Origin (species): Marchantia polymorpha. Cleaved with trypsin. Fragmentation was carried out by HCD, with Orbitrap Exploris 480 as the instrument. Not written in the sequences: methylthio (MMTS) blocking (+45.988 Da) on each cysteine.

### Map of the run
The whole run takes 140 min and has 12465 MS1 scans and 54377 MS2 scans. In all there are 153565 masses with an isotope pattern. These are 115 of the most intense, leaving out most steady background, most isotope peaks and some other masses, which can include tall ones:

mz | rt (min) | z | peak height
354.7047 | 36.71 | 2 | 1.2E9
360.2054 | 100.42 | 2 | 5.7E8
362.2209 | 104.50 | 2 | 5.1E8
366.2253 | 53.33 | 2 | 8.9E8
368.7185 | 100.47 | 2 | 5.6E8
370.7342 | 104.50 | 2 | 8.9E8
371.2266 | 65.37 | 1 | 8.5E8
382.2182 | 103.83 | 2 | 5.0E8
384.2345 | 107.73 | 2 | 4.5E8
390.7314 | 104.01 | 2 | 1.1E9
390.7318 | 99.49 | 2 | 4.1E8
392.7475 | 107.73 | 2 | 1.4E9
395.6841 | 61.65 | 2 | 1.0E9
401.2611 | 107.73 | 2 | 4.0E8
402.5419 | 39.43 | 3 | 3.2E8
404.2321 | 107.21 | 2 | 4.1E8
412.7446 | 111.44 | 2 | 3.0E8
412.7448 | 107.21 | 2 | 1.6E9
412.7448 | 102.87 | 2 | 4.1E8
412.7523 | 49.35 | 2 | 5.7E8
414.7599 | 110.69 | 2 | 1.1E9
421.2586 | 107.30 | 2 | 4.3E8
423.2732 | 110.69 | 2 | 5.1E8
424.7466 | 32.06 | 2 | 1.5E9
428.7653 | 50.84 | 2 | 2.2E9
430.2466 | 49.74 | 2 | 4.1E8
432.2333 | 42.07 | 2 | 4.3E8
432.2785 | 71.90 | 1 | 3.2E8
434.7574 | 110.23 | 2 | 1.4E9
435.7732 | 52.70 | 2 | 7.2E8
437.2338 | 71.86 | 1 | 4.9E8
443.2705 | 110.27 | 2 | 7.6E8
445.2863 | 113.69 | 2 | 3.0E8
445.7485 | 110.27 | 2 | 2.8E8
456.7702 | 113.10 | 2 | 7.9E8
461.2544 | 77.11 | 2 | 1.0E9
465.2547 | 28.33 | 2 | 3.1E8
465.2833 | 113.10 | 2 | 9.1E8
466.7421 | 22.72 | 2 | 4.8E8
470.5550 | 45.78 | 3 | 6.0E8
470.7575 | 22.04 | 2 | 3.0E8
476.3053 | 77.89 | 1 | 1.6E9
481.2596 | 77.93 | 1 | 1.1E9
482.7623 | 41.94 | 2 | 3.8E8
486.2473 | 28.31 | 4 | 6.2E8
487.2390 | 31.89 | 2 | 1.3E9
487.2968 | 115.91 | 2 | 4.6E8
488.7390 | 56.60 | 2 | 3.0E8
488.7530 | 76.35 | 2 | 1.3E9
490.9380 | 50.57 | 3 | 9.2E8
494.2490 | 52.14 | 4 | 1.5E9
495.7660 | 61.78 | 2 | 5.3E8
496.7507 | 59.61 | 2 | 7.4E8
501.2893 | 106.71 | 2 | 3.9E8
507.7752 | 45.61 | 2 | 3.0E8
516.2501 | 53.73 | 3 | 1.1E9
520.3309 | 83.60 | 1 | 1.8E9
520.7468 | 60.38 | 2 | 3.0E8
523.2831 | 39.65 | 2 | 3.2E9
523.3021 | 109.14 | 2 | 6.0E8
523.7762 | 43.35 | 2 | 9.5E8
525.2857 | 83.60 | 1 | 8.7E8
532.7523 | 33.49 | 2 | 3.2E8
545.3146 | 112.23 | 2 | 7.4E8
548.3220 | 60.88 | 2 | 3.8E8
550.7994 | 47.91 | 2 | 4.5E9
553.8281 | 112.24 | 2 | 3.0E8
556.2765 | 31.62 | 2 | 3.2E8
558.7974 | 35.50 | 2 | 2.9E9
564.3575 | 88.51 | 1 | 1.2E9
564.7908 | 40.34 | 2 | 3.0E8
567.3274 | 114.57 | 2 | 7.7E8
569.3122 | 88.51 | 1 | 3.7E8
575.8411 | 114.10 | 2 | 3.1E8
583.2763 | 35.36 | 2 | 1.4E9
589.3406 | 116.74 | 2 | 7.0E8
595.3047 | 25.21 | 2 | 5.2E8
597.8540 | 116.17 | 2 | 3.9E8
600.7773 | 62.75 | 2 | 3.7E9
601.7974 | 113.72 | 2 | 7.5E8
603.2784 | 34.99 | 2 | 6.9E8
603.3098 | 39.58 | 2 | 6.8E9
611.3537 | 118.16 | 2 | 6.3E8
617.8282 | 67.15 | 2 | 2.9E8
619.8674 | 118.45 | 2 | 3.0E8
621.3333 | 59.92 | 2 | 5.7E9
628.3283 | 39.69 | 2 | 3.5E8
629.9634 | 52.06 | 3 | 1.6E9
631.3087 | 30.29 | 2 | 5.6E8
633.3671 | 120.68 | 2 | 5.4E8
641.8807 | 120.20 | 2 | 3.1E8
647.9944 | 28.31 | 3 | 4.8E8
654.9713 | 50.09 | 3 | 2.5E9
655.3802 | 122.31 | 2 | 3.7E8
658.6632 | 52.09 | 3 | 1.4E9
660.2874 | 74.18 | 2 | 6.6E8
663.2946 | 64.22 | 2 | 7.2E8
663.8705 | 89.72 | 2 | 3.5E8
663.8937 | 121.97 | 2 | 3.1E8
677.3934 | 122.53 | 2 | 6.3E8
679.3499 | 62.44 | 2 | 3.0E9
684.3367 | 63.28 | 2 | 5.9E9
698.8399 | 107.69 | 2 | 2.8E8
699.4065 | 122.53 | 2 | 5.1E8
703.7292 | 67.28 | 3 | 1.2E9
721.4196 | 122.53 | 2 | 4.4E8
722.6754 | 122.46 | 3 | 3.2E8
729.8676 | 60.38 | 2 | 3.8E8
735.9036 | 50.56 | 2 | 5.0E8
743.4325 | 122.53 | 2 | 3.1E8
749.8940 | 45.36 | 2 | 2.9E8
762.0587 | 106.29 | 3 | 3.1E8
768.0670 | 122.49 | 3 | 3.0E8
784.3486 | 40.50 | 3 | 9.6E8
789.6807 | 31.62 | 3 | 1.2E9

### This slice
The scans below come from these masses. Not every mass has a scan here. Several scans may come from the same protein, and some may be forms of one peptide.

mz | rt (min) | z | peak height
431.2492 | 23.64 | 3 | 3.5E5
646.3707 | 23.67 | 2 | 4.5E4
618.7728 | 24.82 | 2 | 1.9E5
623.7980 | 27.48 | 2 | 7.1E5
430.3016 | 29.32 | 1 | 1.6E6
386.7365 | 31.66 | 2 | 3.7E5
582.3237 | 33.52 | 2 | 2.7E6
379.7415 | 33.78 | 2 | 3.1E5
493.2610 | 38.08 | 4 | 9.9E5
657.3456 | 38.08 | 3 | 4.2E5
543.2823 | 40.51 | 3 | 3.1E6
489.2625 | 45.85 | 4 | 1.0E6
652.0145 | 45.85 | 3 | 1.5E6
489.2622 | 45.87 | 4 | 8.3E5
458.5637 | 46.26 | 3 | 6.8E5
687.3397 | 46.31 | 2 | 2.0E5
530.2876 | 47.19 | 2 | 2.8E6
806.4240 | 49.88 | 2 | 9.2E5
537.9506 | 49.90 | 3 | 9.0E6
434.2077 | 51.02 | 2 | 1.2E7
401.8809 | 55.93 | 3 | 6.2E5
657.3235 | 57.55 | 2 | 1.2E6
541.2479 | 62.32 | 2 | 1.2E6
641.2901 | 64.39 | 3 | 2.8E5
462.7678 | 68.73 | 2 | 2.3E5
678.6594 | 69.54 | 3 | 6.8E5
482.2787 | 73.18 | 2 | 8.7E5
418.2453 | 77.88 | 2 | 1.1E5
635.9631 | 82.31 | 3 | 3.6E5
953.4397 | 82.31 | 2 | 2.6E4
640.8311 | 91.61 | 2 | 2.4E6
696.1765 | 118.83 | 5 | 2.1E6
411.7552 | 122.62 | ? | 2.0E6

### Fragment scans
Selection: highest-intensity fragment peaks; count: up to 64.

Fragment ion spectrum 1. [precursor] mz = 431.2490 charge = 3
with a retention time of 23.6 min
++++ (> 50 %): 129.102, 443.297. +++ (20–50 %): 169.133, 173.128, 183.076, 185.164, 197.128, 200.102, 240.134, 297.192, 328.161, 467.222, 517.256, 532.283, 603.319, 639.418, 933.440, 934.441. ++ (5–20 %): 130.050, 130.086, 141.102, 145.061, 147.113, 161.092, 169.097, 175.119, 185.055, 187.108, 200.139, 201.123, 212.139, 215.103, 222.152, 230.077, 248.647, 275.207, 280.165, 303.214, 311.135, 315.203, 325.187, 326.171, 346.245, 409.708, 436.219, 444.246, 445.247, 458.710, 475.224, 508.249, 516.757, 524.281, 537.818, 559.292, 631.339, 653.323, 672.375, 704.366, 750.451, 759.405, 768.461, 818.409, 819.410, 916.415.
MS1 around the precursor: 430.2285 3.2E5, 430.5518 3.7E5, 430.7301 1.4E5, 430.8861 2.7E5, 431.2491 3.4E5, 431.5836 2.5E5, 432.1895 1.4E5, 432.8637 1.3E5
What each peak is: 129.102 is y1-H2O; 130.086 is y1-NH3; 147.113 is y1; 183.076 is b2-NH3; 200.102 is b2; 222.152 is y4++; 275.207 is y2; 297.192 is internal PAK; 311.135 is b3-NH3; 325.187 is internal QPV; 326.171 is internal PVE; 328.161 is b3; 346.245 is y3; 443.297 is y4; 524.281 is b5; 537.818 is y10-H2O++; 639.418 is y6; 653.323 is b6; 750.451 is y7-H2O; 768.461 is y7
Proposed sequence: AQQPVEPVPAKK, 0.99

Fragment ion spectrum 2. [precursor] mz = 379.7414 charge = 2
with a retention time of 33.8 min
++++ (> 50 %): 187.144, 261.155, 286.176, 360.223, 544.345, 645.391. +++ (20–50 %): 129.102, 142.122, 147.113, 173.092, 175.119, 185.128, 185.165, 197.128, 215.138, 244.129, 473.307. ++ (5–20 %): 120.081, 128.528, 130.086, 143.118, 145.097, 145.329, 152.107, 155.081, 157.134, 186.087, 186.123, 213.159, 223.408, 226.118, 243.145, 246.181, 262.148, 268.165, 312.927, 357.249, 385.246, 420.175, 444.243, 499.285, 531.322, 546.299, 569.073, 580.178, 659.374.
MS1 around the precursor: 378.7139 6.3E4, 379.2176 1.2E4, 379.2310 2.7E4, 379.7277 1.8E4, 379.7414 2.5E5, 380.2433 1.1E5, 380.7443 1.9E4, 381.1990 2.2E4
What each peak is: 129.102 is y1-H2O; 130.086 is y1-NH3; 145.097 is internal TA-CO; 147.113 is y1; 155.081 is internal TA-H2O; 157.134 is internal AL-CO; 173.092 is internal TA; 185.128 is internal AL; 185.165 is internal LV-CO; 187.144 is a2; 197.128 is b2-H2O; 213.159 is internal LV; 215.138 is b2; 243.145 is y2-H2O; 244.129 is y2-NH3; 261.155 is y2; 268.165 is b3-H2O; 286.176 is b3; 360.223 is y3; 385.246 is internal TALV; 473.307 is y4; 544.345 is y5; 645.391 is y6
Proposed sequence: ITALVNK, 0.99

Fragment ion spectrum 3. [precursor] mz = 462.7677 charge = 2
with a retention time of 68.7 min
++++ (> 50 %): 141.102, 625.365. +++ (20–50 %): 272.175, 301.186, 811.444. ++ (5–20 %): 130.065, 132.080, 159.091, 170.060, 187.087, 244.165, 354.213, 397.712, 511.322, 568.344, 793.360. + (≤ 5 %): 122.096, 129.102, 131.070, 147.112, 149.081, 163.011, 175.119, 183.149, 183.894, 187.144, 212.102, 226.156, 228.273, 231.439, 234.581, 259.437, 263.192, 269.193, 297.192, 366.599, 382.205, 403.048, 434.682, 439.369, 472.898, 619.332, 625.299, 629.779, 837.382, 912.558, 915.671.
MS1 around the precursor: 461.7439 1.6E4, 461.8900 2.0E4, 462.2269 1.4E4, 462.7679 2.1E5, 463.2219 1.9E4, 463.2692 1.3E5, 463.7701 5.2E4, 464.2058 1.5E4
What each peak is: 129.102 is y1-H2O; 147.112 is y1; 159.091 is W immonium; 212.102 is internal GGP; 226.156 is y2-H2O; 244.165 is y2; 272.175 is a2; 301.186 is y3; 397.712 is y8-NH3++; 511.322 is y5; 568.344 is y6; 625.365 is y7; 811.444 is y8
Proposed sequence: LWGGPIGPK, 0.99

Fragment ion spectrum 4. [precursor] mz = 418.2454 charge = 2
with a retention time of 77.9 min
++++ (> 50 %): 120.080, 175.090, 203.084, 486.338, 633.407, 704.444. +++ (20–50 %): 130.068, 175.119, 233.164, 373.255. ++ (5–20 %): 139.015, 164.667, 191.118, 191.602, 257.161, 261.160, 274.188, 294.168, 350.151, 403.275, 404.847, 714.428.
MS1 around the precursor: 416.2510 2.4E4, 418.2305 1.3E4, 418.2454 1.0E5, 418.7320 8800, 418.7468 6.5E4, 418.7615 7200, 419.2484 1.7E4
What each peak is: 120.080 is F immonium; 175.090 is a2; 175.119 is y1; 203.084 is b2; 233.164 is internal FL-CO; 257.161 is y2-NH3; 261.160 is internal FL; 274.188 is y2; 350.151 is b3; 373.255 is y3; 486.338 is y4; 633.407 is y5; 704.444 is y6
Proposed sequence: MAFLVVR, 0.99

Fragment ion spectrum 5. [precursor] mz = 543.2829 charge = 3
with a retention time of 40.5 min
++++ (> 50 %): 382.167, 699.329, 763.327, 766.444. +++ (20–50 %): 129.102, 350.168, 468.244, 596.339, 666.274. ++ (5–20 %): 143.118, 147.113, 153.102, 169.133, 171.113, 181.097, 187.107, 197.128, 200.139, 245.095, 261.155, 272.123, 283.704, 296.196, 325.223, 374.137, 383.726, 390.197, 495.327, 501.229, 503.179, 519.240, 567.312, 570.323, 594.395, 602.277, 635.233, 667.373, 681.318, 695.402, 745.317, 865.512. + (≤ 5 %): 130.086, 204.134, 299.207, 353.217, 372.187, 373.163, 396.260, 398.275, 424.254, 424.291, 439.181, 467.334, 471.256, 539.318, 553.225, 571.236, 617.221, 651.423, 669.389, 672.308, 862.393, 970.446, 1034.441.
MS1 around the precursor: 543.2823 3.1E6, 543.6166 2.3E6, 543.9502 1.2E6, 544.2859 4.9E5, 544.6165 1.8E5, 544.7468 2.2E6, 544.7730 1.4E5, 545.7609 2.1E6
What each peak is: 129.102 is y1-H2O; 130.086 is y1-NH3; 143.118 is a2; 147.113 is y1; 153.102 is b2-H2O; 169.133 is internal PV-CO; 171.113 is b2; 187.107 is y2-NH3; 197.128 is internal PV; 200.139 is internal AK; 204.134 is y2; 245.095 is internal PM[Oxidation]; 261.155 is y3; 272.123 is internal VGD; 296.196 is internal PVV; 299.207 is b3; 325.223 is internal KPV; 350.168 is y7-CH4SO++; 353.217 is internal PVVG; 372.187 is y4-H2O; 373.163 is y7-H2O++; 374.137 is internal PM[Oxidation]E; 382.167 is y7++; 383.726 is b8++; 390.197 is y4; 396.260 is b4; 424.254 is b9-H2O++; 424.291 is internal KPVV; 467.334 is a5; 468.244 is internal PVVGD; 495.327 is b5; 501.229 is y5-H2O; 503.179 is internal PM[Oxidation]EE; 519.240 is y5; 567.312 is internal PVVGDV; 594.395 is b6; 602.277 is y6-CH4SO; 617.221 is internal PM[Oxidation]EEGG; 651.423 is b7; 666.274 is y6; 699.329 is y7-CH4SO; 745.317 is y7-H2O; 763.327 is y7; 766.444 is b8; 862.393 is y8; 865.512 is b9; 970.446 is y10-CH4SO; 1034.441 is y10
Proposed sequence: VAKPVVGDVPM[Oxidation]EEGGK, 0.99

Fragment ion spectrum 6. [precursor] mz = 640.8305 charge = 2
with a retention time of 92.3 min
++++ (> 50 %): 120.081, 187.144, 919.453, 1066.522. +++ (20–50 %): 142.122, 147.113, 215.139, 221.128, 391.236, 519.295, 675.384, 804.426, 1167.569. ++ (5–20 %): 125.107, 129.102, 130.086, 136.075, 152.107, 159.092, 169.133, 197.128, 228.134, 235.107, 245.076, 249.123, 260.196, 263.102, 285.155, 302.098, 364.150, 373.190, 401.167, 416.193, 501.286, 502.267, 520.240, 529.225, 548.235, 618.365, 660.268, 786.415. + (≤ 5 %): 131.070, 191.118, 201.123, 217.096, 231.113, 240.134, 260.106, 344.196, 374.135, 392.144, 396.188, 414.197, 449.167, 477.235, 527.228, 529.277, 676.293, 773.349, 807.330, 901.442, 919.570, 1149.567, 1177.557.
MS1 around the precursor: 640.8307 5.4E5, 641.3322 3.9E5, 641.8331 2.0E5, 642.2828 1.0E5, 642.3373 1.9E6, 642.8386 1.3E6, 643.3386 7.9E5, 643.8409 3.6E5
What each peak is: 120.081 is F immonium; 129.102 is y1-H2O; 130.086 is y1-NH3; 147.113 is y1; 187.144 is a2; 197.128 is b2-H2O; 215.139 is b2; 221.128 is internal TF-CO; 228.134 is internal VQ; 231.113 is internal TF-H2O; 235.107 is internal FD-CO; 245.076 is internal DE; 249.123 is internal TF; 260.106 is internal QM; 260.196 is y2; 263.102 is internal FD; 285.155 is internal GVQ; 302.098 is internal DEG; 344.196 is b3-H2O; 364.150 is internal TFD; 373.190 is internal QML; 374.135 is internal FDE-H2O; 391.236 is y3; 392.144 is internal FDE; 401.167 is internal DEGV; 414.197 is internal EGVQ; 416.193 is internal GVQM; 449.167 is internal FDEG; 477.235 is b4; 501.286 is y4-H2O; 502.267 is y4-NH3; 519.295 is y4; 618.365 is y5; 675.384 is y6; 786.415 is y7-H2O; 804.426 is y7; 901.442 is y8-H2O; 919.453 is y8; 1066.522 is y9; 1149.567 is y10-H2O; 1167.569 is y10
Proposed sequence: LTFDEGVQMLK, 0.99

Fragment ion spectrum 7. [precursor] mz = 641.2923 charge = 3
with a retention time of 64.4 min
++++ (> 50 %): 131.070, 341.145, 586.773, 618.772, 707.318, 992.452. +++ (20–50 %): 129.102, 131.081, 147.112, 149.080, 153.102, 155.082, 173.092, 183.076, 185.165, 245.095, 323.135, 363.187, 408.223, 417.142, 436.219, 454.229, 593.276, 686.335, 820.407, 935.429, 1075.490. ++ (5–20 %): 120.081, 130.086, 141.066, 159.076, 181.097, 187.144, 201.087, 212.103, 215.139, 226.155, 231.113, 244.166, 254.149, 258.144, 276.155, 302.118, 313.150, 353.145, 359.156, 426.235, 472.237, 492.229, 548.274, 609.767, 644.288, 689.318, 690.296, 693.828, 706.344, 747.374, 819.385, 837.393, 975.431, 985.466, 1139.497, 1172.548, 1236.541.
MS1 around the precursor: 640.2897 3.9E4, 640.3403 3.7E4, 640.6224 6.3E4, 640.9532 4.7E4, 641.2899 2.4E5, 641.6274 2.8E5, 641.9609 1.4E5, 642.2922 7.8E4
What each peak is: 129.102 is y1-H2O; 130.086 is y1-NH3; 131.081 is internal GT-CO; 141.066 is internal GT-H2O; 147.112 is y1; 159.076 is internal GT; 173.092 is a2; 183.076 is b2-H2O; 187.144 is internal TI-CO; 201.087 is b2; 215.139 is internal TI; 245.095 is internal PM[Oxidation]; 258.144 is y2-H2O; 276.155 is y2; 302.118 is internal PM[Oxidation]G; 341.145 is b4-H2O; 359.156 is b4; 363.187 is y3; 417.142 is internal DPM[Oxidation]G; 454.229 is b5-H2O; 472.237 is b5; 492.229 is y4; 586.773 is y11-CH4SO++; 593.276 is y5; 609.767 is y11-H2O++; 618.772 is y11++; 686.335 is b7; 690.296 is y6-NH3; 707.318 is y6; 820.407 is y7; 935.429 is y8; 975.431 is y9-NH3; 992.452 is y9; 1075.490 is y10-CH4SO; 1139.497 is y10; 1172.548 is y11-CH4SO; 1236.541 is y11
Proposed sequence: EAGTIVDPM[Oxidation]GDLNTESEK, 0.99

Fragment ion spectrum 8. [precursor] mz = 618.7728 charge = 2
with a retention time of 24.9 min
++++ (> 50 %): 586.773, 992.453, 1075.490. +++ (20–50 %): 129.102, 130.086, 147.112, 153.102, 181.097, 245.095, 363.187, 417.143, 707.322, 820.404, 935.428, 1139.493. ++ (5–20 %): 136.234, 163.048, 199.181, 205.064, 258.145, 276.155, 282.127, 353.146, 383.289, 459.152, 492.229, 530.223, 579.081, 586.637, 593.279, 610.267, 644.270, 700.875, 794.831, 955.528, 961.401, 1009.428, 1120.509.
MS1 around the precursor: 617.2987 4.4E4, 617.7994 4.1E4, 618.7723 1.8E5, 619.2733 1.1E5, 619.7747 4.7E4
Compared with scan 7, this peptide measures about 685.32 Da lighter. The peaks in common include that scan's y3, y4, y5, y6, y7, y8, y9 and y10.
What each peak is: 129.102 is y1-H2O; 130.086 is y1-NH3; 147.112 is y1; 181.097 is b2-CH4SO; 205.064 is internal M[Oxidation]G; 245.095 is b2; 258.145 is y2-H2O; 276.155 is y2; 353.146 is b4-CH4SO; 363.187 is y3; 417.143 is b4; 492.229 is y4; 530.223 is b5; 586.773 is prec-CH4SO++; 593.279 is y5; 644.270 is b6; 707.322 is y6; 820.404 is y7; 935.428 is y8; 992.453 is y9; 1075.490 is y10-CH4SO; 1139.493 is y10
Proposed sequence: PM[Oxidation]GDLNTESEK, 0.99

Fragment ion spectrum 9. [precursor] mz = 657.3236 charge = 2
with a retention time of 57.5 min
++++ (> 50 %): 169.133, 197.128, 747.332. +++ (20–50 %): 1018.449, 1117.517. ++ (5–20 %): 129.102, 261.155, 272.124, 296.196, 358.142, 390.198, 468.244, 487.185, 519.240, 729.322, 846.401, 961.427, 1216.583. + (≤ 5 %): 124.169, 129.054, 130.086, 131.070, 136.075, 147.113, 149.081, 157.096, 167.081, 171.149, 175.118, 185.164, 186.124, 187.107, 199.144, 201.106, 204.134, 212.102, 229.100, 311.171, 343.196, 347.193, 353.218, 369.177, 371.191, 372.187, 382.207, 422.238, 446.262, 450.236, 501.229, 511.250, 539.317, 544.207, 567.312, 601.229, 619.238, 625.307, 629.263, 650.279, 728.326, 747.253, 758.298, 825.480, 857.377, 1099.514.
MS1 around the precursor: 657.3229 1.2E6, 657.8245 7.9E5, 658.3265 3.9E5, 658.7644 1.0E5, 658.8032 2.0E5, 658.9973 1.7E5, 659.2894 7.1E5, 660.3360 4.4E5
Relative to scan 5, the neutral mass is about 314.19 Da lighter. Recurring here: scan 5's y1, y2, y3, y4 and y5.
What each peak is: 129.102 is y1-H2O; 130.086 is y1-NH3; 147.113 is y1; 157.096 is internal VG; 169.133 is a2; 171.149 is internal VV-CO; 186.124 is y2-H2O; 187.107 is y2-NH3; 197.128 is b2; 199.144 is internal VV; 201.106 is internal PM-CO; 204.134 is y2; 229.100 is internal PM; 261.155 is y3; 272.124 is internal VGD; 296.196 is b3; 353.218 is b4; 358.142 is internal PME; 369.177 is internal GDVP; 371.191 is internal VVGD; 372.187 is y4-H2O; 390.198 is y4; 450.236 is b5-H2O; 468.244 is b5; 487.185 is internal PMEE; 501.229 is y5-H2O; 519.240 is y5; 539.317 is a6; 544.207 is internal PMEEG; 567.312 is b6; 601.229 is internal PMEEGG; 650.279 is y6; 729.322 is y7-H2O; 747.332 is y7; 846.401 is y8; 961.427 is y9; 1018.449 is y10; 1099.514 is y11-H2O; 1117.517 is y11; 1216.583 is y12
Proposed sequence: PVVGDVPMEEGGK, 0.99

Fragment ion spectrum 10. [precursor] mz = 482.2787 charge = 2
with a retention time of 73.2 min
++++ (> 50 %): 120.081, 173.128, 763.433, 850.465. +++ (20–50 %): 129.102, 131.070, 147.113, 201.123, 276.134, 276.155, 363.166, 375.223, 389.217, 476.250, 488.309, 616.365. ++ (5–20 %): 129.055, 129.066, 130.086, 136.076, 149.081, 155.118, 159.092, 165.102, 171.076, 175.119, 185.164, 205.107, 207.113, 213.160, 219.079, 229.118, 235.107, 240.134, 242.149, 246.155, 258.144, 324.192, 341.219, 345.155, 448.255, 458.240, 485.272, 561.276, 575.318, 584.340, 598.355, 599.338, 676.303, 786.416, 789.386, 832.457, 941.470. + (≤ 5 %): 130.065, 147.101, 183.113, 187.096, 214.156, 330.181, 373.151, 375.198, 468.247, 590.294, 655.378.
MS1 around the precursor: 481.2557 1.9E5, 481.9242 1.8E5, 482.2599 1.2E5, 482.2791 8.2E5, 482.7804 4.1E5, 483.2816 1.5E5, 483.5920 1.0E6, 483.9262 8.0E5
What each peak is: 120.081 is F immonium; 129.102 is y1-H2O; 130.086 is y1-NH3; 147.113 is y1; 173.128 is a2; 183.113 is b2-H2O; 185.164 is internal LV-CO; 201.123 is b2; 207.113 is internal SF-CO; 213.160 is internal LV; 214.156 is internal QL-CO; 229.118 is internal VE; 235.107 is internal SF; 242.149 is internal QL; 258.144 is y2-H2O; 276.134 is internal FQ; 276.155 is y2; 330.181 is b3-H2O; 341.219 is internal QLV; 345.155 is internal SFQ-H2O; 363.166 is internal SFQ; 375.223 is y3; 389.217 is internal FQL; 448.255 is a4; 458.240 is b4-H2O; 476.250 is b4; 488.309 is y4; 598.355 is y5-H2O; 599.338 is y5-NH3; 616.365 is y5; 763.433 is y6; 832.457 is y7-H2O; 850.465 is y7
Proposed sequence: ISFQLVEK, 0.99

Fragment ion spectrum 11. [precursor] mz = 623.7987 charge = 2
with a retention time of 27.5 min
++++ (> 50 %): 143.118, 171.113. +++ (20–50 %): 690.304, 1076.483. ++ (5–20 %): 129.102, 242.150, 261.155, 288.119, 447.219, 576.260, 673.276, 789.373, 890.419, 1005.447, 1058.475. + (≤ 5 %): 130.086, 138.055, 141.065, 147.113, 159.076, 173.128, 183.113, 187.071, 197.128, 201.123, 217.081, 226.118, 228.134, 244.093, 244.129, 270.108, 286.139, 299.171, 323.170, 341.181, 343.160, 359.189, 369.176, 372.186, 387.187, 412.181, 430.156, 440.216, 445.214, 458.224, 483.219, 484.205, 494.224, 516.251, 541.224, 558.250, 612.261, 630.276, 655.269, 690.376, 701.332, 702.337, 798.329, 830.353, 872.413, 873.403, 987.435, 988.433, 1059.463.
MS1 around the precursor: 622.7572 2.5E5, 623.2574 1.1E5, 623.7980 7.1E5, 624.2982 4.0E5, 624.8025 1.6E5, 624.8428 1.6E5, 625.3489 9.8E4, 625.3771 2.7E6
What each peak is: 129.102 is y1-H2O; 130.086 is y1-NH3; 143.118 is a2; 147.113 is y1; 159.076 is internal AD-CO; 171.113 is b2; 173.128 is internal TV-CO; 183.113 is internal TV-H2O; 187.071 is internal AD; 201.123 is internal TV; 217.081 is internal DT; 242.150 is b3; 244.093 is internal NE; 244.129 is y2-NH3; 261.155 is y2; 270.108 is internal ADT-H2O; 286.139 is internal VAD; 288.119 is internal ADT; 343.160 is internal VNE; 372.186 is y3-H2O; 387.187 is internal VADT; 430.156 is internal NEGE; 440.216 is b5-H2O; 447.219 is y4; 458.224 is b5; 494.224 is y9-H2O++; 558.250 is y5-H2O; 576.260 is y5; 673.276 is y6-NH3; 690.304 is y6; 789.373 is y7; 872.413 is y8-H2O; 890.419 is y8; 987.435 is y9-H2O; 988.433 is y9-H2O 13C; 1005.447 is y9; 1058.475 is y10-H2O; 1059.463 is y10-NH3; 1076.483 is y10
Proposed sequence: AVADTVNEGENK, 0.99

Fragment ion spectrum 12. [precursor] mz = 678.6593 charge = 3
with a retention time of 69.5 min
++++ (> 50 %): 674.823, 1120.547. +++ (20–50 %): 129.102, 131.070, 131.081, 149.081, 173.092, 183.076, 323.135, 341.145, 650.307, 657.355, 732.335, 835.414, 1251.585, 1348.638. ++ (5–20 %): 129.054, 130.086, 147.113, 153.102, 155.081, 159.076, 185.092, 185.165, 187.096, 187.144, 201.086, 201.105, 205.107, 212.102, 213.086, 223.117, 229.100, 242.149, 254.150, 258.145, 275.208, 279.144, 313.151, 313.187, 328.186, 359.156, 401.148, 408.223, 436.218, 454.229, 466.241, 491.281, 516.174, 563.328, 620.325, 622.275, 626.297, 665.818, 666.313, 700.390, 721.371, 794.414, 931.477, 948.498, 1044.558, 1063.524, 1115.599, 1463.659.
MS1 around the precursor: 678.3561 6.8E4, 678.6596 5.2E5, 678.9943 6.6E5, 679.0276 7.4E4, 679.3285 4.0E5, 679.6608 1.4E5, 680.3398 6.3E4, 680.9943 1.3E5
Compared with scan 7, the neutral mass is about 112.10 Da heavier. Shared peaks include scan 7's b2, b4 and y1. Moved by the same mass, divided by the ion's charge: scan 7's y10 to 1251.585 (y11 here), y11 to 1348.638 (y12 here), y11++ to 674.823 (y12++ here).
What each peak is: 129.102 is y1-H2O; 130.086 is y1-NH3; 131.081 is internal GT-CO; 147.113 is y1; 159.076 is internal GT; 173.092 is a2; 183.076 is b2-H2O; 185.092 is internal DP-CO; 201.086 is b2; 201.105 is internal PM-CO; 213.086 is internal DP; 229.100 is internal PM; 258.145 is internal EK; 275.208 is y2; 328.186 is internal IVD; 341.145 is b4-H2O; 359.156 is b4; 401.148 is internal DPMG; 454.229 is b5-H2O; 466.241 is y8-NH3++; 491.281 is y4; 620.325 is y5; 626.297 is y11++; 665.818 is y12-H2O++; 666.313 is y12-NH3++; 674.823 is y12++; 721.371 is y6; 732.335 is y13++; 835.414 is y7; 931.477 is y8-NH3; 948.498 is y8; 1063.524 is y9; 1120.547 is y10; 1251.585 is y11; 1348.638 is y12; 1463.659 is y13
Proposed sequence: EAGTIVDPMGDLNTESEKK, 0.99

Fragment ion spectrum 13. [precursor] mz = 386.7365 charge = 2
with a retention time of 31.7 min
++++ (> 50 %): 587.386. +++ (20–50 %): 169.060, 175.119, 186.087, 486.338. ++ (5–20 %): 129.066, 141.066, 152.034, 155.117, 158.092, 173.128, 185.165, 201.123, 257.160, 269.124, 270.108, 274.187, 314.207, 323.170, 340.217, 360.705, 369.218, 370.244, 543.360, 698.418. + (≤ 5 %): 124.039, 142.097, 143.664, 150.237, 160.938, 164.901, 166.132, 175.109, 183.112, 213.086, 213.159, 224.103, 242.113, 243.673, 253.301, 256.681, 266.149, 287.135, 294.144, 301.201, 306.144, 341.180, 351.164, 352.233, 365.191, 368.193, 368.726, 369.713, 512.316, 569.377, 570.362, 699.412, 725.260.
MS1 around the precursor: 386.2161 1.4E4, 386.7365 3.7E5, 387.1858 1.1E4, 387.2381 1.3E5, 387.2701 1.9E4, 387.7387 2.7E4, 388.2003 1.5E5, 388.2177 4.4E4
What each peak is: 158.092 is a2; 169.060 is b2-NH3; 173.128 is internal TV-CO; 175.119 is y1; 183.112 is internal TV-H2O; 185.165 is internal VL-CO; 186.087 is b2; 201.123 is internal TV; 213.159 is internal VL; 243.673 is y4++; 257.160 is y2-NH3; 269.124 is b3-H2O; 270.108 is b3-NH3; 274.187 is y2; 287.135 is b3; 314.207 is internal TVL; 368.193 is b4-H2O; 370.244 is y3-NH3; 486.338 is y4; 569.377 is y5-H2O; 570.362 is y5-NH3; 587.386 is y5; 698.418 is y6-NH3
Proposed sequence: GQTVLVR, 0.45

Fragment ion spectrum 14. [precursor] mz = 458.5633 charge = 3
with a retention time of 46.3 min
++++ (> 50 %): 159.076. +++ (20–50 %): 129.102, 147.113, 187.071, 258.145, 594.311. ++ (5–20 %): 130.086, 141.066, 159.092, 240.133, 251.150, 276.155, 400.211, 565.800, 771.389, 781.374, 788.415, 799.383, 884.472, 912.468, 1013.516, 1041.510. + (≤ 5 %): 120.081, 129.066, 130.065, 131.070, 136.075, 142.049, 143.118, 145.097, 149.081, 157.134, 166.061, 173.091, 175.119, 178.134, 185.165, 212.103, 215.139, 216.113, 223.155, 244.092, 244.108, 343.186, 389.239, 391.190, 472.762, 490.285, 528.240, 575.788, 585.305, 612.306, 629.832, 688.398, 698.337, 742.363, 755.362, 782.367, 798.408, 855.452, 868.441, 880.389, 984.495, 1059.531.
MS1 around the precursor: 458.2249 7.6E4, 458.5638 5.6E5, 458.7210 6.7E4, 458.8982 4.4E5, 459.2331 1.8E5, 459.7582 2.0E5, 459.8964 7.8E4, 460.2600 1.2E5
What each peak is: 129.066 is internal AG; 129.102 is y1-H2O; 130.086 is y1-NH3; 147.113 is y1; 159.076 is a2; 159.092 is W immonium; 187.071 is b2; 212.103 is internal PN; 215.139 is internal TI; 216.113 is internal GW-CO; 244.092 is b3; 244.108 is internal GW; 258.145 is y2-H2O; 276.155 is y2; 343.186 is internal WR; 389.239 is y3; 400.211 is internal GWR; 472.762 is y8++; 490.285 is y4; 565.800 is y9++; 585.305 is y10-H2O++; 594.311 is y10++; 629.832 is y11++; 771.389 is y7-NH3; 788.415 is y7
Proposed sequence: DAGWRPNSTIEK, 0.99

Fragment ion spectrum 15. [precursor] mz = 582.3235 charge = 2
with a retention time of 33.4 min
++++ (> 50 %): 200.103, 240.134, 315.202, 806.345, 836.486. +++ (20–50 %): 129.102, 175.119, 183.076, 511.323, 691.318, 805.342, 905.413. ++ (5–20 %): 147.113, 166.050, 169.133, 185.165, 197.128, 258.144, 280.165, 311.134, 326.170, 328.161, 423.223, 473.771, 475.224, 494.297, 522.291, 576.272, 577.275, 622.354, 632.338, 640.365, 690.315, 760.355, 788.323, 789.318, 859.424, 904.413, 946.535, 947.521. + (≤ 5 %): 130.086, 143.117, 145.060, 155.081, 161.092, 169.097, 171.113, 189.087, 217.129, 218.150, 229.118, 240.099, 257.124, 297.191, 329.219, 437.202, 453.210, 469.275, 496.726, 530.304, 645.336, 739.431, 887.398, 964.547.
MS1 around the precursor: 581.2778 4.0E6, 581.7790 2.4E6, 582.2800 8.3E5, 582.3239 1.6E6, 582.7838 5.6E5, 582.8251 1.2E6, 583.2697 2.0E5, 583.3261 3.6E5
Compared with scan 1, this peptide measures about 128.09 Da lighter. Shared peaks include that scan's b2, b3 and y1. Moved by the same mass: that scan's y3 to 218.150 (y2 here), y4 to 315.202 (y3 here), y6 to 511.323 (y5 here), y7 to 640.365 (y6 here).
What each peak is: 129.102 is y1-H2O; 130.086 is y1-NH3; 147.113 is y1; 183.076 is b2-NH3; 200.103 is b2; 218.150 is y2; 297.191 is y3-H2O; 311.134 is b3-NH3; 315.202 is y3; 326.170 is internal PVE; 328.161 is b3; 423.223 is internal PVEP; 473.771 is y9-H2O++; 494.297 is y5-NH3; 511.323 is y5; 522.291 is internal PVEPV; 622.354 is y6-H2O; 640.365 is y6; 739.431 is y7; 836.486 is y8; 946.535 is y9-H2O; 947.521 is y9-NH3; 964.547 is y9
Proposed sequence: AQQPVEPVPAK, 0.99

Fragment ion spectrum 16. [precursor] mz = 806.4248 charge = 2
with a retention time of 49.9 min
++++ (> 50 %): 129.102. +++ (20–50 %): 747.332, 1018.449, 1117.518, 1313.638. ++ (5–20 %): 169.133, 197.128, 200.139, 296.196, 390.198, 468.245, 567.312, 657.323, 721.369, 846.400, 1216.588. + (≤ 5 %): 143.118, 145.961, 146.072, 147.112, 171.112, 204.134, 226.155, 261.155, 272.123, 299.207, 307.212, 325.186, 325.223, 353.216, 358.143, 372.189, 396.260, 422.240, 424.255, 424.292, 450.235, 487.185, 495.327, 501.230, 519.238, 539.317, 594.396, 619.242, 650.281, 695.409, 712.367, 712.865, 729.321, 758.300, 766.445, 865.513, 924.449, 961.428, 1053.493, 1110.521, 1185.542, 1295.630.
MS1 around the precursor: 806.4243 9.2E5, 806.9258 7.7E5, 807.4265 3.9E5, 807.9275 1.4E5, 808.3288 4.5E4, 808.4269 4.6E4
Relative to scan 5, the neutral mass is about 15.99 Da lighter. Recurring here: that scan's b6, b8, b9, y1, y2, y3, y4 and y5. Shifted by that mass: scan 5's y6 to 650.281, y7 to 747.332, y8 to 846.400, y10 to 1018.449.
What each peak is: 129.102 is y1-H2O; 143.118 is a2; 147.112 is y1; 169.133 is internal PV-CO; 171.112 is b2; 197.128 is internal PV; 200.139 is internal AK; 204.134 is y2; 226.155 is internal KP; 261.155 is y3; 272.123 is internal VGD; 296.196 is internal PVV; 299.207 is b3; 325.223 is internal KPV; 353.216 is internal PVVG; 358.143 is internal PME; 372.189 is y4-H2O; 390.198 is y4; 396.260 is b4; 424.255 is b9-H2O++; 424.292 is internal KPVV; 468.245 is internal PVVGD; 487.185 is internal PMEE; 495.327 is b5; 501.230 is y5-H2O; 519.238 is y5; 567.312 is internal PVVGDV; 594.396 is b6; 650.281 is y6; 657.323 is y13++; 712.367 is y14-H2O++; 712.865 is y14-H2O++ 13C; 721.369 is y14++; 729.321 is y7-H2O; 747.332 is y7; 766.445 is b8; 846.400 is y8; 865.513 is b9; 961.428 is y9; 1018.449 is y10; 1117.518 is y11; 1216.588 is y12; 1295.630 is y13-H2O; 1313.638 is y13
Proposed sequence: VAKPVVGDVPMEEGGK, 0.99

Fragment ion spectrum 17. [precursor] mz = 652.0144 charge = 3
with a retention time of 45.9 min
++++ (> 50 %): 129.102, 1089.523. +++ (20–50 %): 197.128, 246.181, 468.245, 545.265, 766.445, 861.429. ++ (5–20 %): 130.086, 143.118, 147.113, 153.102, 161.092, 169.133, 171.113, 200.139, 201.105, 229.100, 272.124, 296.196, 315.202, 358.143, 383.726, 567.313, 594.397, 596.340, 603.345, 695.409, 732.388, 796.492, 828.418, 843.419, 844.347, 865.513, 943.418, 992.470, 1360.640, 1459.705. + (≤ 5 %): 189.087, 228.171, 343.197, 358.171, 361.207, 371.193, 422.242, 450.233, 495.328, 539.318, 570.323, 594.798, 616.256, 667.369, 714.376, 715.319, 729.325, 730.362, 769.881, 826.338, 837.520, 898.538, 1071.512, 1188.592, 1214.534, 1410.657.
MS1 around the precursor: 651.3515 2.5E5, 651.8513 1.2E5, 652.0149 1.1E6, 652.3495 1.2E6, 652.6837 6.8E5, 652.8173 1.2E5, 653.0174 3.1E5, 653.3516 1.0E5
Against scan 16, this peptide measures about 342.19 Da heavier. Recurring here: that scan's b2, b5, b6, b8, b9 and y1. Moved by the same mass: scan 16's y3 to 603.345 (y6 here), y4 to 732.388 (y7 here), y5 to 861.429 (y8 here), y6 to 992.470 (y9 here), y7 to 1089.523 (y10 here).
What each peak is: 129.102 is y1-H2O; 130.086 is y1-NH3; 143.118 is a2; 147.113 is y1; 153.102 is b2-H2O; 169.133 is internal PV-CO; 171.113 is b2; 197.128 is internal PV; 200.139 is internal AK; 201.105 is internal PM-CO; 228.171 is y2-H2O; 229.100 is internal PM; 246.181 is y2; 272.124 is internal VGD; 296.196 is internal PVV; 343.197 is y3-H2O; 358.143 is internal PME; 358.171 is internal GGKD; 361.207 is y3; 371.193 is internal VVGD; 383.726 is b8++; 468.245 is internal PVVGD; 495.328 is b5; 545.265 is y10++; 567.313 is internal PVVGDV; 594.397 is b6; 594.798 is y11++; 603.345 is y6; 714.376 is y7-H2O; 730.362 is y14++; 732.388 is y7; 766.445 is b8; 828.418 is y16++; 837.520 is a9; 843.419 is y8-H2O; 861.429 is y8; 865.513 is b9; 992.470 is y9; 1071.512 is y10-H2O; 1089.523 is y10; 1188.592 is y11; 1360.640 is y13; 1459.705 is y14
Proposed sequence: VAKPVVGDVPMEEGGKDVK, 0.99

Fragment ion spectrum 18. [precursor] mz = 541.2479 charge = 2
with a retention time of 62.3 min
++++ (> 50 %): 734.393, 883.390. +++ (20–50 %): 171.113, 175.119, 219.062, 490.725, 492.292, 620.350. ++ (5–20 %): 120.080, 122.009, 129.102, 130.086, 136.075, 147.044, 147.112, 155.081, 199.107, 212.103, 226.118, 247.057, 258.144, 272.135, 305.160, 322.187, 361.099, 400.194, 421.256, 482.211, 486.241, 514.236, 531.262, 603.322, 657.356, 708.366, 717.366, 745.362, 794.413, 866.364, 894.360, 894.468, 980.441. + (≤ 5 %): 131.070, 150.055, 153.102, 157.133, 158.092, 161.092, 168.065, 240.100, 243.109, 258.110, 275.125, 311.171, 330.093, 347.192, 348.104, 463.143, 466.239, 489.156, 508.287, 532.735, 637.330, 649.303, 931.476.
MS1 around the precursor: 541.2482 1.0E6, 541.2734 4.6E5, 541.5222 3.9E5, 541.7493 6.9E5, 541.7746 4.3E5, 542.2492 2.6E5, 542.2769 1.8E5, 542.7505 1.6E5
What each peak is: 120.080 is F immonium; 158.092 is y1-NH3; 171.113 is a2; 175.119 is y1; 199.107 is b2; 219.062 is internal PC-CO; 243.109 is internal NQ; 247.057 is internal PC; 305.160 is y2-NH3; 322.187 is y2; 330.093 is b3-H2O; 348.104 is b3; 361.099 is internal PCN; 421.256 is y3; 463.143 is internal CNQA; 482.211 is y8-NH3++; 489.156 is internal PCNQ; 490.725 is y8++; 492.292 is y4; 532.735 is prec-NH3++; 603.322 is y5-NH3; 620.350 is y5; 717.366 is y6-NH3; 734.393 is y6; 866.364 is y7-NH3; 883.390 is y7; 980.441 is y8
Proposed sequence: TPCNQAVFR, 0.99

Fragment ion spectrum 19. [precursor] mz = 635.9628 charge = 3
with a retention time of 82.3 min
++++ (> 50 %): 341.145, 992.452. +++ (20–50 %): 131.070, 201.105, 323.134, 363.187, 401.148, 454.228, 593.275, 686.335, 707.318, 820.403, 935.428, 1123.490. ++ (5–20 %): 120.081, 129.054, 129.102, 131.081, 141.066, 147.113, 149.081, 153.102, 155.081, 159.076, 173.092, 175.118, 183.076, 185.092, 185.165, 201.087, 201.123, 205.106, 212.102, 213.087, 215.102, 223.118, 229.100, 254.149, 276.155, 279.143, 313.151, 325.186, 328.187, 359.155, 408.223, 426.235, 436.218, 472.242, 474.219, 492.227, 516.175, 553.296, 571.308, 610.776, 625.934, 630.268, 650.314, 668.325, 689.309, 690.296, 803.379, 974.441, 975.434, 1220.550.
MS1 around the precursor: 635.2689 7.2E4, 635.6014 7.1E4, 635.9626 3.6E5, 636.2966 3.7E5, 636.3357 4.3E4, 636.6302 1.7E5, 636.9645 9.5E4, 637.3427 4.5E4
Against scan 7, the neutral mass is about 15.99 Da lighter. Shared peaks include that scan's y2, y3, y4, y5, y6, y7, y8 and y9. Shifted by that mass, divided by the ion's charge: scan 7's y10 to 1123.490, y11 to 1220.550, y11++ to 610.776.
What each peak is: 129.102 is y1-H2O; 131.081 is internal GT-CO; 141.066 is internal GT-H2O; 147.113 is y1; 159.076 is internal GT; 173.092 is a2; 183.076 is b2-H2O; 185.092 is internal DP-CO; 201.087 is b2; 201.105 is internal PM-CO; 213.087 is internal DP; 215.102 is internal VD; 229.100 is internal PM; 276.155 is y2; 328.187 is internal IVD; 341.145 is b4-H2O; 359.155 is b4; 363.187 is y3; 401.148 is internal DPMG; 454.228 is b5-H2O; 472.242 is b5; 474.219 is y4-H2O; 492.227 is y4; 553.296 is b6-H2O; 571.308 is b6; 593.275 is y5; 610.776 is y11++; 668.325 is b7-H2O; 686.335 is b7; 689.309 is y6-H2O; 690.296 is y6-NH3; 707.318 is y6; 803.379 is y7-NH3; 820.403 is y7; 935.428 is y8; 974.441 is y9-H2O; 975.434 is y9-NH3; 992.452 is y9; 1123.490 is y10; 1220.550 is y11
Proposed sequence: EAGTIVDPMGDLNTESEK, 0.99

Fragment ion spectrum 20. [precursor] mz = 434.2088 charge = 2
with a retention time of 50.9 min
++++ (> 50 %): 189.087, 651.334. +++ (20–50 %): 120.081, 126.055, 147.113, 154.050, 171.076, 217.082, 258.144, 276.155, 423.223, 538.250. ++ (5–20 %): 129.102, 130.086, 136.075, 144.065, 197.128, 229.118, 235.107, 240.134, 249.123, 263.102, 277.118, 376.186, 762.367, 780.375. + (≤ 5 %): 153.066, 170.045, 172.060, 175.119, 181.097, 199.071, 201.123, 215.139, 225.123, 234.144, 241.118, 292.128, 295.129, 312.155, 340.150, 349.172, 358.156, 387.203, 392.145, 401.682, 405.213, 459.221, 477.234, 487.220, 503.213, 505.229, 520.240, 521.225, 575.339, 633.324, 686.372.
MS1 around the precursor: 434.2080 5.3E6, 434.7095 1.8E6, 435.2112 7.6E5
What each peak is: 120.081 is F immonium; 129.102 is y1-H2O; 130.086 is y1-NH3; 147.113 is y1; 189.087 is a2; 199.071 is b2-H2O; 201.123 is internal LD-CO; 217.082 is b2; 229.118 is internal LD; 235.107 is internal DF-CO; 249.123 is internal FE-CO; 258.144 is y2-H2O; 263.102 is internal DF; 276.155 is y2; 277.118 is internal FE; 312.155 is b3-H2O; 376.186 is internal LDF; 392.145 is internal DFE; 405.213 is y3-H2O; 423.223 is y3; 505.229 is internal ELDF; 520.240 is y4-H2O; 521.225 is y4-NH3; 538.250 is y4; 633.324 is y5-H2O; 651.334 is y5; 762.367 is y6-H2O; 780.375 is y6
Proposed sequence: SELDFEK, 0.99

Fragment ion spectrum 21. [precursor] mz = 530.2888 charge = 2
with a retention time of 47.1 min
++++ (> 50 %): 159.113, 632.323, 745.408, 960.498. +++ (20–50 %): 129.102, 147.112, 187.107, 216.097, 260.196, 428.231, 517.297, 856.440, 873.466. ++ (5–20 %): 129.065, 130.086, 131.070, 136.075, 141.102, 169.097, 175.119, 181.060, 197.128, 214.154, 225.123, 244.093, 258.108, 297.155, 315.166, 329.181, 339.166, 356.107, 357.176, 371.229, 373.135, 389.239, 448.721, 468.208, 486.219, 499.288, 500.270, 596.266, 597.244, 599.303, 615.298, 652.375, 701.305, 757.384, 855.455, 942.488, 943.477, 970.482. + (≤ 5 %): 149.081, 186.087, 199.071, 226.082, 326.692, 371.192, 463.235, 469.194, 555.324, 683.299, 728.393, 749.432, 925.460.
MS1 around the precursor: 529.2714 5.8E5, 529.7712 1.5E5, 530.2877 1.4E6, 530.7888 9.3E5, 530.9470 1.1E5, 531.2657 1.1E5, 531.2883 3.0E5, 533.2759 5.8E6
What each peak is: 129.102 is y1-H2O; 130.086 is y1-NH3; 147.112 is y1; 159.113 is a2; 169.097 is b2-H2O; 187.107 is b2; 216.097 is internal SQ; 244.093 is internal DQ; 258.108 is internal QE; 260.196 is y2; 297.155 is b3-H2O; 315.166 is b3; 329.181 is internal SQL; 357.176 is internal QLD; 371.192 is internal QEL; 371.229 is y3-H2O; 373.135 is internal DQE; 389.239 is y3; 428.231 is y7-H2O++; 486.219 is internal LDQE; 499.288 is y4-H2O; 500.270 is y4-NH3; 517.297 is y4; 615.298 is y5-NH3; 632.323 is y5; 745.408 is y6; 855.455 is y7-H2O; 856.440 is y7-NH3; 873.466 is y7; 942.488 is y8-H2O; 943.477 is y8-NH3; 960.498 is y8
Proposed sequence: VSQLDQELK, 0.99

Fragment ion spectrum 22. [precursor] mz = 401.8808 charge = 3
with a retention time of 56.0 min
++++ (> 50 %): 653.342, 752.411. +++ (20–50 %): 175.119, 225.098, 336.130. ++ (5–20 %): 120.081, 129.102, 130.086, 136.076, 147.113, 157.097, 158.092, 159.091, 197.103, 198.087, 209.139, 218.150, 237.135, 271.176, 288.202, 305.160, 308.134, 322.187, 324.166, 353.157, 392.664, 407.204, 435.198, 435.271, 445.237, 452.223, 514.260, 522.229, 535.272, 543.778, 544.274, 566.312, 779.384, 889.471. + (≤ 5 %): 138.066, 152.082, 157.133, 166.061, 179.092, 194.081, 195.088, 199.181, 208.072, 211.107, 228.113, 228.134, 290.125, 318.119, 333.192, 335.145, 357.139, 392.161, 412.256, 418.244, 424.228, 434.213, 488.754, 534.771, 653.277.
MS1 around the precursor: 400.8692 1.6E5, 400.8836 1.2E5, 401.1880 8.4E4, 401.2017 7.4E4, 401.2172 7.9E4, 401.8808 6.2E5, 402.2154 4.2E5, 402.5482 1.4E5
What each peak is: 120.081 is F immonium; 158.092 is y1-NH3; 175.119 is y1; 197.103 is internal SH-CO; 209.139 is internal HV-CO; 211.107 is b2-NH3; 225.098 is internal SH; 228.134 is b2; 237.135 is internal HV; 305.160 is y2-NH3; 322.187 is y2; 324.166 is internal SHV; 335.145 is internal QSH-H2O; 353.157 is internal QSH; 418.244 is y3-NH3; 424.228 is a4; 434.213 is b4-H2O; 435.198 is b4-NH3; 435.271 is y3; 445.237 is y7++; 452.223 is b4; 488.754 is y8++; 543.778 is y9-H2O++; 544.274 is y9-NH3++; 566.312 is y4; 653.342 is y5; 752.411 is y6; 889.471 is y7
Proposed sequence: VQSHVSMLFR, 0.99

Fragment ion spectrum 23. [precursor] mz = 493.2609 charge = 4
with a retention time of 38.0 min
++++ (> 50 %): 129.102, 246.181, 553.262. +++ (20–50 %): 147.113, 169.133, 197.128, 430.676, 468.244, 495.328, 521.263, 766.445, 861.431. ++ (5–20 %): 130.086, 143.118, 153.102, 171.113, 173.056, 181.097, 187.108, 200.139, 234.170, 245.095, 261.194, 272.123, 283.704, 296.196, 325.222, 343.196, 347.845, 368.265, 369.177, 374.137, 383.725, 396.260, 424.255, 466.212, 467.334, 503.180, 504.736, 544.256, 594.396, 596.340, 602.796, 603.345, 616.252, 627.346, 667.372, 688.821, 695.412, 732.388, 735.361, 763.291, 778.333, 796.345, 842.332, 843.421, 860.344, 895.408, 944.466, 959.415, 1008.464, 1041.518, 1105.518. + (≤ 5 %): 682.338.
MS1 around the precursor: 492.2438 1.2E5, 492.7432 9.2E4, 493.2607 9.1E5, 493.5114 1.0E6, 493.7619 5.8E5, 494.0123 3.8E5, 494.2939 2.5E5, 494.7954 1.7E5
Against scan 17, the neutral mass is about 15.99 Da heavier. Shared peaks include scan 17's b6, b8, b8++, y1, y2, y6, y7 and y8. Moved by the same mass, divided by the ion's charge: that scan's y9 to 1008.464, y10 to 1105.518, y10++ to 553.262, y11++ to 602.796.
What each peak is: 129.102 is y1-H2O; 130.086 is y1-NH3; 143.118 is a2; 147.113 is y1; 153.102 is b2-H2O; 169.133 is internal PV-CO; 171.113 is b2; 173.056 is internal GD; 197.128 is internal PV; 200.139 is internal AK; 245.095 is internal PM[Oxidation]; 246.181 is y2; 272.123 is internal VGD; 296.196 is internal PVV; 325.222 is internal KPV; 343.196 is y3-H2O; 368.265 is a4; 369.177 is y10+++; 374.137 is internal PM[Oxidation]E; 383.725 is b8++; 396.260 is b4; 424.255 is b9-H2O++; 467.334 is a5; 468.244 is internal PVVGD; 495.328 is b5; 503.180 is internal PM[Oxidation]EE; 504.736 is y9++; 521.263 is y10-CH4SO++; 544.256 is y10-H2O++; 553.262 is y10++; 594.396 is b6; 602.796 is y11++; 603.345 is y6; 688.821 is y13++; 732.388 is y7; 766.445 is b8; 843.421 is y8-H2O; 861.431 is y8; 944.466 is y9-CH4SO; 1008.464 is y9; 1041.518 is y10-CH4SO; 1105.518 is y10
Proposed sequence: VAKPVVGDVPM[Oxidation]EEGGKDVK, 0.99

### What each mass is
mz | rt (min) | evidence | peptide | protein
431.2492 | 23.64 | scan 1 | AQQPVEPVPAKK | Nitrate reductase (A0A176VXJ2)
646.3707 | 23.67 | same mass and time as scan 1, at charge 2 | AQQPVEPVPAKK | Nitrate reductase (A0A176VXJ2)
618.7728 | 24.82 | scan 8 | PM[Oxidation]GDLNTESEK | aspartate--tRNA ligase (A0AAF6B867)
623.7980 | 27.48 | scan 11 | AVADTVNEGENK | Uncharacterized protein (A0A176WH55)
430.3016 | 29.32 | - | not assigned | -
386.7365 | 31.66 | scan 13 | GQTVLVR (only a guess) | aspartate--tRNA ligase (A0AAF6B867), if the peptide is right
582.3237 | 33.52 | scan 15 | AQQPVEPVPAK | Nitrate reductase (A0A176VXJ2)
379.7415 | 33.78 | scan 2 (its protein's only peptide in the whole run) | ITALVNK | Uncharacterized protein (A0A176W1Q9) (rests on one peptide)
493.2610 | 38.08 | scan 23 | VAKPVVGDVPM[Oxidation]EEGGKDVK | aspartate--tRNA ligase (A0AAF6B867)
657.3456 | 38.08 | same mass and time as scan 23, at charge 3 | VAKPVVGDVPM[Oxidation]EEGGKDVK | aspartate--tRNA ligase (A0AAF6B867)
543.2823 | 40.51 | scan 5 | VAKPVVGDVPM[Oxidation]EEGGK | aspartate--tRNA ligase (A0AAF6B867)
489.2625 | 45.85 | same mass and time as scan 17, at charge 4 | VAKPVVGDVPMEEGGKDVK | aspartate--tRNA ligase (A0AAF6B867)
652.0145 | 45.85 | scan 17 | VAKPVVGDVPMEEGGKDVK | aspartate--tRNA ligase (A0AAF6B867)
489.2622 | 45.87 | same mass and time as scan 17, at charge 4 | VAKPVVGDVPMEEGGKDVK | aspartate--tRNA ligase (A0AAF6B867)
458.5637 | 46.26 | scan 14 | DAGWRPNSTIEK | Uncharacterized protein (A0A176WH55)
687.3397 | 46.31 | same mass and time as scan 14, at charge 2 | DAGWRPNSTIEK | Uncharacterized protein (A0A176WH55)
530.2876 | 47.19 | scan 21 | VSQLDQELK | aspartate--tRNA ligase (A0AAF6B867)
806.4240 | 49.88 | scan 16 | VAKPVVGDVPMEEGGK | aspartate--tRNA ligase (A0AAF6B867)
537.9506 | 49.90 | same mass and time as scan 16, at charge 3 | VAKPVVGDVPMEEGGK | aspartate--tRNA ligase (A0AAF6B867)
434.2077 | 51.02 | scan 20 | SELDFEK | aspartate--tRNA ligase (A0AAF6B867)
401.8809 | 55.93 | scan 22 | VQSHVSMLFR | aspartate--tRNA ligase (A0AAF6B867)
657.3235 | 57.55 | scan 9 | PVVGDVPMEEGGK | aspartate--tRNA ligase (A0AAF6B867)
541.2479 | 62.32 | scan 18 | TPCNQAVFR | aspartate--tRNA ligase (A0AAF6B867)
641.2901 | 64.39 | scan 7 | EAGTIVDPM[Oxidation]GDLNTESEK | aspartate--tRNA ligase (A0AAF6B867)
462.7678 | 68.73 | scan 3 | LWGGPIGPK | Uncharacterized protein (A0A176WH55)
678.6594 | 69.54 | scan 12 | EAGTIVDPMGDLNTESEKK | aspartate--tRNA ligase (A0AAF6B867)
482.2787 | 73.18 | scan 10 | ISFQLVEK | Nitrate reductase (A0A176VXJ2)
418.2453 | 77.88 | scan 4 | MAFLVVR | aspartate--tRNA ligase (A0AAF6B867)
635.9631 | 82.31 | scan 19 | EAGTIVDPMGDLNTESEK | aspartate--tRNA ligase (A0AAF6B867)
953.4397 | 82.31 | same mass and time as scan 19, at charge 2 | EAGTIVDPMGDLNTESEK | aspartate--tRNA ligase (A0AAF6B867)
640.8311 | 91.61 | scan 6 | LTFDEGVQMLK | aspartate--tRNA ligase (A0AAF6B867)
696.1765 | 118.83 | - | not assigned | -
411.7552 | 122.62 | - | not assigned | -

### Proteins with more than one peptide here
- Scans 1, 10 and 15: 3 peptides of Nitrate reductase (AXG93_3217s1190, A0A176VXJ2). These scans cover residues 702-713 and 853-860 of its 1102 residues.
- Scans 3, 11 and 14: 3 peptides of Uncharacterized protein (AXG93_3218s1300, A0A176WH55). These scans cover residues 5-13, 712-723 and 726-737 of its 918 residues.
- Scans 4, 5, 6, 7, 8, 9, 12, 16, 17, 18, 19, 20, 21, 22 and 23: 12 peptides of aspartate--tRNA ligase (Mp_4g09670, A0AAF6B867). These scans cover residues 6-24, 86-94, 113-119, 200-206, 232-250 and 389-418 of its 544 residues. Scan 13 may belong here too.